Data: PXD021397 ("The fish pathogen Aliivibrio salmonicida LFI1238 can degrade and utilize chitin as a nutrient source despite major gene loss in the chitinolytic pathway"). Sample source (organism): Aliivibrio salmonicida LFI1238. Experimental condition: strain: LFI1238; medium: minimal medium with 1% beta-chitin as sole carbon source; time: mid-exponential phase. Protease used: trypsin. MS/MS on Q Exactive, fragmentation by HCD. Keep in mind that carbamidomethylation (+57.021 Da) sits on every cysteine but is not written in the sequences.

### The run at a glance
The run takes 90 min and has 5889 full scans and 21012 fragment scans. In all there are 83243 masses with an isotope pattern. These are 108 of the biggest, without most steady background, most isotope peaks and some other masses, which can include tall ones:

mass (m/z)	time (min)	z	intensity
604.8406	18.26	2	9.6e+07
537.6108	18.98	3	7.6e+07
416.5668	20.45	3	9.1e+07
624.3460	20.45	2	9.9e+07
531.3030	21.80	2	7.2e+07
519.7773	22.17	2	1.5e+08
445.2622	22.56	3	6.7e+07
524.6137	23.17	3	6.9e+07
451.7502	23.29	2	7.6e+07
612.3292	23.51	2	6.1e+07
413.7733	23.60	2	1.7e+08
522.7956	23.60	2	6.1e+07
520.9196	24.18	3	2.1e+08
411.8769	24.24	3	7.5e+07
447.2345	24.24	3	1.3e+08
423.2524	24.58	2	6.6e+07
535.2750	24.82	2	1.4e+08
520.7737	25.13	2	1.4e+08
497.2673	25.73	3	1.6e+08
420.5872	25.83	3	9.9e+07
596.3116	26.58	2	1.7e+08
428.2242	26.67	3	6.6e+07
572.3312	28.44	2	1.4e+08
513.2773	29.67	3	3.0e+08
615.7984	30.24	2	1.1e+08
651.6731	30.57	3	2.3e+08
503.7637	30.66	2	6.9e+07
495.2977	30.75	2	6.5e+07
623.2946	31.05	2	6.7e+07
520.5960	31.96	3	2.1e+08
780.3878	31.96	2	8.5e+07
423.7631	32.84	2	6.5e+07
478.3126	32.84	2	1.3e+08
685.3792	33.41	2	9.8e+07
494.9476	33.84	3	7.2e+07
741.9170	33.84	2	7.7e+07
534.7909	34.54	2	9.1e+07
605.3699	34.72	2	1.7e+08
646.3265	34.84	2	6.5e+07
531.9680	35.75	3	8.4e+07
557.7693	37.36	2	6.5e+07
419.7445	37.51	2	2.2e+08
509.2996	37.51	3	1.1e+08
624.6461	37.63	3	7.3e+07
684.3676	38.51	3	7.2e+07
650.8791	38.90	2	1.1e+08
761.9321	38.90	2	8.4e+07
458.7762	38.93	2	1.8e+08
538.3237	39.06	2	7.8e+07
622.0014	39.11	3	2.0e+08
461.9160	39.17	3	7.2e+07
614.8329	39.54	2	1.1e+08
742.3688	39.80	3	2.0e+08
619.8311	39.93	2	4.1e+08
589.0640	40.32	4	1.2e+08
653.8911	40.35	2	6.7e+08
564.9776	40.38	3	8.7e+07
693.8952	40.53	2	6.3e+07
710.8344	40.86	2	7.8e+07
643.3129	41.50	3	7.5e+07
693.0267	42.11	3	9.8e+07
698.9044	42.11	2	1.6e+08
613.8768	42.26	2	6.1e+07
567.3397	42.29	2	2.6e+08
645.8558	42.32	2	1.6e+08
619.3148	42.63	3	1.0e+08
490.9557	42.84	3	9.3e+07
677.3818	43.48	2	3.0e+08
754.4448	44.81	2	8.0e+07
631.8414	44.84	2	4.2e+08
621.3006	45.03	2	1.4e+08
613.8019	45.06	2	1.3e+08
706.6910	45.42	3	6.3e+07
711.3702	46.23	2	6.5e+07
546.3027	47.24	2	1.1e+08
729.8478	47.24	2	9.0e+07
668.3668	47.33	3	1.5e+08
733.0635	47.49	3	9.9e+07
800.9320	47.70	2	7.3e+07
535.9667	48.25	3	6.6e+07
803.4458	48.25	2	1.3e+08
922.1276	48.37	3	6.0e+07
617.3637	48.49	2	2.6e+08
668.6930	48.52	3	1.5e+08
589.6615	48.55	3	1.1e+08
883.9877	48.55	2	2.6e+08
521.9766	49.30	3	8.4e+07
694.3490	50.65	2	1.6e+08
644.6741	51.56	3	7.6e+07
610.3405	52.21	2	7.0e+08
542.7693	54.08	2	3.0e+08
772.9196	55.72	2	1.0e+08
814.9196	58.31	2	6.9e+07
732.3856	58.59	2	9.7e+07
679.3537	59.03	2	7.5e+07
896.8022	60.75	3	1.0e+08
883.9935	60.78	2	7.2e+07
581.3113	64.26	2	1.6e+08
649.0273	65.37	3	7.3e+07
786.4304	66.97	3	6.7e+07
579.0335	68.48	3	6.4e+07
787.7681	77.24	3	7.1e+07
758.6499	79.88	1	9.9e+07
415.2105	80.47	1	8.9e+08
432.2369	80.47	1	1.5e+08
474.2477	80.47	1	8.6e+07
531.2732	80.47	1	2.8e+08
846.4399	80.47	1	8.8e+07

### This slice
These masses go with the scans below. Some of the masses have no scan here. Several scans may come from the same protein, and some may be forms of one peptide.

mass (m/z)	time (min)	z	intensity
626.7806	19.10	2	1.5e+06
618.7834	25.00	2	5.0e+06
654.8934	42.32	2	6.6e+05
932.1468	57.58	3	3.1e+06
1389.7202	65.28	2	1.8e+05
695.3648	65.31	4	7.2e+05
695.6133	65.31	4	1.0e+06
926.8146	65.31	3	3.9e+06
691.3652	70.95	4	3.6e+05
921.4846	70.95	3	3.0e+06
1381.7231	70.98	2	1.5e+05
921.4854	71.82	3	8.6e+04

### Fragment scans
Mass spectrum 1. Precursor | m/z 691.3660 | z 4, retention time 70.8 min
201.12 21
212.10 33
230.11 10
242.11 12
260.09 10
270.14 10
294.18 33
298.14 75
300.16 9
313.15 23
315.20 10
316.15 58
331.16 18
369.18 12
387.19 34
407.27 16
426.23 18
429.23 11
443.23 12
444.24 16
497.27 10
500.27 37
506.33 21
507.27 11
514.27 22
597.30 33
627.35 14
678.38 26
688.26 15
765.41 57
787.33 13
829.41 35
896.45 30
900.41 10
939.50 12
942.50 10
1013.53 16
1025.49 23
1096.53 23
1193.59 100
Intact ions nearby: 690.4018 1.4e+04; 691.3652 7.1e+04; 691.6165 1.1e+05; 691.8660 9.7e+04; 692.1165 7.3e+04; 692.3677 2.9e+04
Labelled peaks: 294.18 is y2 +FK, 407.27 is y3 +L, 506.33 is y4 +V, 678.38 is y6 +GD, 765.41 is y7 +S, 896.45 is y8 +M, 1025.49 is y9 +E, 1096.53 is y10 +A, 1193.59 is y11 +P, 597.30 is y11++, 201.12 is b2 +LS, 316.15 is b3 +D, 429.23 is b4 +L, 500.27 is b5 +A, 829.41 is b8 +PTM, 942.50 is b9 +L, 1013.53 is b10 +A, 298.14 is b3-H2O, 212.10 is internal GTA-H2O, 230.11 is internal GTA, 260.09 is internal SGD, 270.14 is internal APT, 300.16 is internal DLA, 331.16 is internal TGTA, 387.19 is internal SDLA, 443.23 is internal PTML, 514.27 is internal PTMLA, 627.35 is internal PTMLAL
Call: LSDLAPTMLALTGTAIPAEMSGDVLFK
Assignment confidence: 99%

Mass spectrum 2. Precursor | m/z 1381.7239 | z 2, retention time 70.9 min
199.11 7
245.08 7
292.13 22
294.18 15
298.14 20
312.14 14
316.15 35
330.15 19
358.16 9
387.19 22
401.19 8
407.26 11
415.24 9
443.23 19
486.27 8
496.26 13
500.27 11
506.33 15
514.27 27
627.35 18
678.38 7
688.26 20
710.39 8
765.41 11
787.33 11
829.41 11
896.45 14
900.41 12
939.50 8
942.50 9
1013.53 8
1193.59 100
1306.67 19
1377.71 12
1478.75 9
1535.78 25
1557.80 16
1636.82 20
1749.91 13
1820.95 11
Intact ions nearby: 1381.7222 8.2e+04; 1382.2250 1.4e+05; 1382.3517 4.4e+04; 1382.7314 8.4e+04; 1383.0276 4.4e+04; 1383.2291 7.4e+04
Same neutral mass as scan 1, at another charge and at about the same time. The peaks in common include that scan's b10, y2, y3, y4, y6, y7, y8 and y11.
Labelled peaks: 294.18 is y2 +FK, 407.26 is y3 +L, 506.33 is y4 +V, 678.38 is y6 +GD, 765.41 is y7 +S, 896.45 is y8 +M, 1193.59 is y11 +PAE, 1306.67 is y12 +I, 1377.71 is y13 +A, 1478.75 is y14 +T, 1535.78 is y15 +G, 1636.82 is y16 +T, 1749.91 is y17 +L, 1820.95 is y18 +A, 316.15 is b3 +LSD, 500.27 is b5 +LA, 829.41 is b8 +PTM, 942.50 is b9 +L, 1013.53 is b10 +A, 298.14 is b3-H2O, 199.11 is internal PT, 312.14 is internal PTM-H2O, 330.15 is internal PTM, 387.19 is internal SDLA, 401.19 is internal APTM, 443.23 is internal PTML, 514.27 is internal PTMLA, 627.35 is internal PTMLAL
Call: LSDLAPTMLALTGTAIPAEMSGDVLFK
Assignment confidence: 99%

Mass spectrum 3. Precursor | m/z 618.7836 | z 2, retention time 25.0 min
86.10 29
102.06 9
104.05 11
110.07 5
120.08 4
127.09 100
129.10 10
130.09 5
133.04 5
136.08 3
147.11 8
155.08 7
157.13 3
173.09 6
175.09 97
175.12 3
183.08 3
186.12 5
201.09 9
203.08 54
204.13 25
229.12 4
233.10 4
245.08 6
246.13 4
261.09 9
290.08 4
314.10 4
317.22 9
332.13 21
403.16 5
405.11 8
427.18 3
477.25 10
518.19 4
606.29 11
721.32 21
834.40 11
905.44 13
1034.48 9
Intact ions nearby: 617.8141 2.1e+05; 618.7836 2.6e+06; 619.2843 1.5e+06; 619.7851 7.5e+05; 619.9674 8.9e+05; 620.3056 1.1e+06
Labelled peaks: 147.11 is y1 +K, 204.13 is y2 +G, 317.22 is y3 +I, 477.25 is y4 +C, 606.29 is y5 +E, 721.32 is y6 +D, 834.40 is y7 +L, 905.44 is y8 +A, 1034.48 is y9 +E, 203.08 is b2 +AM, 332.13 is b3 +E, 403.16 is b4 +A, 129.10 is y1-H2O, 130.09 is y1-NH3, 186.12 is y2-H2O, 175.09 is a2, 173.09 is internal EA-CO, 183.08 is internal EA-H2O, 201.09 is internal EA, 229.12 is internal LD, 233.10 is internal ME-CO, 245.08 is internal DE, 261.09 is internal ME, 290.08 is internal EC, 405.11 is internal DEC, 518.19 is internal LDEC, 86.10 is imm(L/I), 102.06 is imm(E), 104.05 is imm(M), 133.04 is imm(C(cam))
Call: AMEALDECIGK
Assignment confidence: 99%

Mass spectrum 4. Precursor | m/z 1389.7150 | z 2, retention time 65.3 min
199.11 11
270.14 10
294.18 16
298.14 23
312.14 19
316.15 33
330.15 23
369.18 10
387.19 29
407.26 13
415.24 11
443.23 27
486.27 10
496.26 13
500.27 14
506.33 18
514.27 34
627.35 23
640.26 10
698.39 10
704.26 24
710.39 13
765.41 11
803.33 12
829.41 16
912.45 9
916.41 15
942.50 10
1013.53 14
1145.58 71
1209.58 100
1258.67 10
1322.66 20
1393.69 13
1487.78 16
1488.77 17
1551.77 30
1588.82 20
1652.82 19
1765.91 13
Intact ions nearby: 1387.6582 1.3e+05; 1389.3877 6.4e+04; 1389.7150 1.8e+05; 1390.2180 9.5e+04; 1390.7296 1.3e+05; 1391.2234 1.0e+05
Against scan 1, the neutral mass is about 15.98 Da heavier. Recurring here: scan 1's b5, b8, b9, b10, y2, y3, y4 and y7. Shifted by that mass: that scan's y8 to 912.45, y11 to 1209.58.
Labelled peaks: 294.18 is y2 +FK, 407.26 is y3 +L, 506.33 is y4 +V, 765.41 is y7 +SGD, 912.45 is y8 +M(+15.99), 1209.58 is y11 +PAE, 1322.66 is y12 +I, 1393.69 is y13 +A, 1551.77 is y15 +GT, 1652.82 is y16 +T, 1765.91 is y17 +L, 316.15 is b3 +LSD, 500.27 is b5 +LA, 829.41 is b8 +PTM, 942.50 is b9 +L, 1013.53 is b10 +A, 1145.58 is y11-CH4SO, 1258.67 is y12-CH4SO, 1487.78 is y15-CH4SO, 1588.82 is y16-CH4SO, 298.14 is b3-H2O, 199.11 is internal PT, 270.14 is internal APT, 312.14 is internal PTM-H2O, 330.15 is internal PTM, 387.19 is internal SDLA, 443.23 is internal PTML, 514.27 is internal PTMLA, 627.35 is internal PTMLAL, 1488.77 is y15-CH4SO M+1
Call: LSDLAPTMLALTGTAIPAEM(+15.99)SGDVLFK
Assignment confidence: 95%

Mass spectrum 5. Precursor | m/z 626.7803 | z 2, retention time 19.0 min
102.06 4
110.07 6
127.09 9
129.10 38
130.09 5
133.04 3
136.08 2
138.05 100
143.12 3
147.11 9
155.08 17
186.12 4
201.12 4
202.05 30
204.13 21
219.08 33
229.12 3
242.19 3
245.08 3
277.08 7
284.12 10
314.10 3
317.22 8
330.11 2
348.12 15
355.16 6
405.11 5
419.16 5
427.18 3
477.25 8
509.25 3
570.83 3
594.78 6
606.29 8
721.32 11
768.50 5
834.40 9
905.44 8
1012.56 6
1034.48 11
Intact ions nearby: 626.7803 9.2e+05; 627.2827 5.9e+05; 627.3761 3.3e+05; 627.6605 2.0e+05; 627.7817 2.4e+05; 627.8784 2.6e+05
Against scan 3, this peptide measures about 15.99 Da heavier. The peaks in common include that scan's y2, y3, y4, y5, y6, y7, y8 and y9. Moved by the same mass: scan 3's b2 to 219.08, b3 to 348.12, b4 to 419.16.
Labelled peaks: 147.11 is y1 +K, 204.13 is y2 +G, 317.22 is y3 +I, 477.25 is y4 +C, 606.29 is y5 +E, 721.32 is y6 +D, 834.40 is y7 +L, 905.44 is y8 +A, 1034.48 is y9 +E, 219.08 is b2 +AM(+15.99), 348.12 is b3 +E, 419.16 is b4 +A, 129.10 is y1-H2O, 130.09 is y1-NH3, 186.12 is y2-H2O, 155.08 is b2-CH4SO, 284.12 is b3-CH4SO, 330.11 is b3-H2O, 355.16 is b4-CH4SO, 594.78 is precursor-CH4SO++, 405.11 is internal DEC, 102.06 is imm(E), 133.04 is imm(C(cam))
Call: AM(+15.99)EALDECIGK
Assignment confidence: 99%

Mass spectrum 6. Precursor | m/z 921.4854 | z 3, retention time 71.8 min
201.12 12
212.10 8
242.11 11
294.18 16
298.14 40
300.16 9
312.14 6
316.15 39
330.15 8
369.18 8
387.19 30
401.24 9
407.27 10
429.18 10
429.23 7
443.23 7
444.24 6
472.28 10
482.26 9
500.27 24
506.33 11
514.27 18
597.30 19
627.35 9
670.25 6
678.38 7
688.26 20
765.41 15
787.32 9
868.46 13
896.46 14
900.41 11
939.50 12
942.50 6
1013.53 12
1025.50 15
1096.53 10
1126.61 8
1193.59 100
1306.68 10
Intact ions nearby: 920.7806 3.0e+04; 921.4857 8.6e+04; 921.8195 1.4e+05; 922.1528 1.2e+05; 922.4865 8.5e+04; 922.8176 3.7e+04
Same neutral mass as scan 1, at another charge. Shared peaks include that scan's y4, y6, y7, y8, y9, y10, y11 and y11++.
Labelled peaks: 294.18 is y2 +FK, 407.27 is y3 +L, 506.33 is y4 +V, 678.38 is y6 +GD, 765.41 is y7 +S, 896.46 is y8 +M, 1025.50 is y9 +E, 1096.53 is y10 +A, 1193.59 is y11 +P, 597.30 is y11++, 1306.68 is y12 +I, 201.12 is b2 +LS, 316.15 is b3 +D, 429.23 is b4 +L, 500.27 is b5 +A, 942.50 is b9, 1013.53 is b10 +A, 1126.61 is b11 +L, 298.14 is b3-H2O, 482.26 is b5-H2O, 401.24 is a4, 472.28 is a5, 300.16 is internal DLA, 312.14 is internal PTM-H2O, 330.15 is internal PTM, 387.19 is internal SDLA, 429.18 is internal PAEM, 443.23 is internal PTML, 514.27 is internal PTMLA, 627.35 is internal PTMLAL
Call: LSDLAPTMLALTGTAIPAEMSGDVLFK
Assignment confidence: 99%

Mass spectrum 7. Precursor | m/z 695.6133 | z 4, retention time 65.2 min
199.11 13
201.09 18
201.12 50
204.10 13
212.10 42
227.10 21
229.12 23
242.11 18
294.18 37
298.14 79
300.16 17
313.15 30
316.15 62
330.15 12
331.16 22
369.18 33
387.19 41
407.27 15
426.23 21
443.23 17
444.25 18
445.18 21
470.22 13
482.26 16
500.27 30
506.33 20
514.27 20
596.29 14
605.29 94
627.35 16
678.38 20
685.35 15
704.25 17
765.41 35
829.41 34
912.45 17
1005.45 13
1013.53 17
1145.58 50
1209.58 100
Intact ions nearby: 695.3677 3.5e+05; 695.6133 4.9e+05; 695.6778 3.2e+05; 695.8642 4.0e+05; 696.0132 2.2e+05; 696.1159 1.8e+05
Labelled peaks: 294.18 is y2 +FK, 407.27 is y3 +L, 506.33 is y4 +V, 678.38 is y6 +GD, 765.41 is y7 +S, 912.45 is y8 +M(+15.99), 1209.58 is y11 +PAE, 605.29 is y11++, 201.12 is b2 +LS, 316.15 is b3 +D, 500.27 is b5 +LA, 829.41 is b8 +PTM, 1013.53 is b10 +LA, 1145.58 is y11-CH4SO, 596.29 is y11-H2O++, 298.14 is b3-H2O, 482.26 is b5-H2O, 199.11 is internal PT, 201.09 is internal AE, 229.12 is internal DL, 300.16 is internal DLA, 330.15 is internal PTM, 331.16 is internal TGTA, 387.19 is internal SDLA, 443.23 is internal PTML, 445.18 is internal PAEM(+15.99), 514.27 is internal PTMLA, 627.35 is internal PTMLAL
Call: LSDLAPTMLALTGTAIPAEM(+15.99)SGDVLFK isolated at M+1
Assignment confidence: 90%

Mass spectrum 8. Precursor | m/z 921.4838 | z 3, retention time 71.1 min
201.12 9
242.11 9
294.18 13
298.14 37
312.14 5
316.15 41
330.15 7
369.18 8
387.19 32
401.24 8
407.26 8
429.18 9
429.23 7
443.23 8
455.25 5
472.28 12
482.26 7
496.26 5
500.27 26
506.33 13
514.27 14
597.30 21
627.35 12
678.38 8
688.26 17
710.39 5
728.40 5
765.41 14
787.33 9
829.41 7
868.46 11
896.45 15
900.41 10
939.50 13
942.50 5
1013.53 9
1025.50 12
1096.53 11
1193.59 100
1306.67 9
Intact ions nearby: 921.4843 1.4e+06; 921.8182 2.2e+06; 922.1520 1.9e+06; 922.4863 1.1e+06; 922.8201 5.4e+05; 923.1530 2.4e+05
Same neutral mass as scan 2, at another charge and at about the same time. The peaks in common include that scan's y2, y3, y4, y6, y7, y8, y11 and y12.
Labelled peaks: 294.18 is y2 +FK, 407.26 is y3 +L, 506.33 is y4 +V, 678.38 is y6 +GD, 765.41 is y7 +S, 896.45 is y8 +M, 1025.50 is y9 +E, 1096.53 is y10 +A, 1193.59 is y11 +P, 597.30 is y11++, 1306.67 is y12 +I, 201.12 is b2 +LS, 316.15 is b3 +D, 429.23 is b4 +L, 500.27 is b5 +A, 829.41 is b8 +PTM, 942.50 is b9 +L, 1013.53 is b10 +A, 298.14 is b3-H2O, 482.26 is b5-H2O, 401.24 is a4, 472.28 is a5, 312.14 is internal PTM-H2O, 330.15 is internal PTM, 387.19 is internal SDLA, 429.18 is internal PAEM, 443.23 is internal PTML, 514.27 is internal PTMLA, 627.35 is internal PTMLAL
Call: LSDLAPTMLALTGTAIPAEMSGDVLFK
Assignment confidence: 99%

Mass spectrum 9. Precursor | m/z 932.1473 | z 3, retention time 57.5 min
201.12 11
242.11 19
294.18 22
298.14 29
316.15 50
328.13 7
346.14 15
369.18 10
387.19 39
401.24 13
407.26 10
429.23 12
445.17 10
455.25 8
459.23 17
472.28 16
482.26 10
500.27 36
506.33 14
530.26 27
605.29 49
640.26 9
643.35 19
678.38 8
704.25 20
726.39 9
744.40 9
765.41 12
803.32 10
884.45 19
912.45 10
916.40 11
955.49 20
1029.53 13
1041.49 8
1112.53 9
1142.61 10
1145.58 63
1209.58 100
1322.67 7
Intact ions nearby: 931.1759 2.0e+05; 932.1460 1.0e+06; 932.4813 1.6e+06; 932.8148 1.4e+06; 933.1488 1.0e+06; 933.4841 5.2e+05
Against scan 4, this peptide measures about 16.00 Da heavier. The peaks in common include that scan's b5, y2, y3, y4, y7, y8, y11 and y12. Moved by the same mass: scan 4's b10 to 1029.53.
Labelled peaks: 294.18 is y2 +FK, 407.26 is y3 +L, 506.33 is y4 +V, 678.38 is y6 +GD, 765.41 is y7 +S, 912.45 is y8 +M(+15.99), 1041.49 is y9 +E, 1112.53 is y10 +A, 1209.58 is y11 +P, 605.29 is y11++, 1322.67 is y12 +I, 201.12 is b2 +LS, 316.15 is b3 +D, 429.23 is b4 +L, 500.27 is b5 +A, 1029.53 is b10, 1142.61 is b11 +L, 1145.58 is y11-CH4SO, 298.14 is b3-H2O, 482.26 is b5-H2O, 401.24 is a4, 472.28 is a5, 328.13 is internal PTM(+15.99)-H2O, 346.14 is internal PTM(+15.99), 387.19 is internal SDLA, 445.17 is internal PAEM(+15.99), 459.23 is internal PTM(+15.99)L, 530.26 is internal PTM(+15.99)LA, 643.35 is internal PTM(+15.99)LAL
Call: LSDLAPTM(+15.99)LALTGTAIPAEM(+15.99)SGDVLFK
Assignment confidence: 99%

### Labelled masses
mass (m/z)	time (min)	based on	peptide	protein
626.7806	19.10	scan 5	AM(+15.99)EALDECIGK	gpmI
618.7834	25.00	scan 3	AMEALDECIGK	gpmI
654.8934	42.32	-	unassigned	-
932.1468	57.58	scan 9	LSDLAPTM(+15.99)LALTGTAIPAEM(+15.99)SGDVLFK	gpmI
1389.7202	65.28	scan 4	LSDLAPTMLALTGTAIPAEM(+15.99)SGDVLFK	gpmI
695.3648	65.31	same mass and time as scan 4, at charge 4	LSDLAPTMLALTGTAIPAEM(+15.99)SGDVLFK	gpmI
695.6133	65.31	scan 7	LSDLAPTMLALTGTAIPAEM(+15.99)SGDVLFK isolated at M+1	gpmI
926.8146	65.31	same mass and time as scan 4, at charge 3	LSDLAPTMLALTGTAIPAEM(+15.99)SGDVLFK	gpmI
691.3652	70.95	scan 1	LSDLAPTMLALTGTAIPAEMSGDVLFK	gpmI
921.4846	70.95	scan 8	LSDLAPTMLALTGTAIPAEMSGDVLFK	gpmI
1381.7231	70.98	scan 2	LSDLAPTMLALTGTAIPAEMSGDVLFK	gpmI
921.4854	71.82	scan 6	LSDLAPTMLALTGTAIPAEMSGDVLFK	gpmI

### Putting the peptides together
- Scans 1, 2, 3, 4, 5, 6, 7, 8 and 9: 2 peptides of 2,3-bisphosphoglycerate-independent phosphoglycerate mutase (gpmI, B6EHF5). These scans cover residues 421-431 and 490-516 of its 516 residues.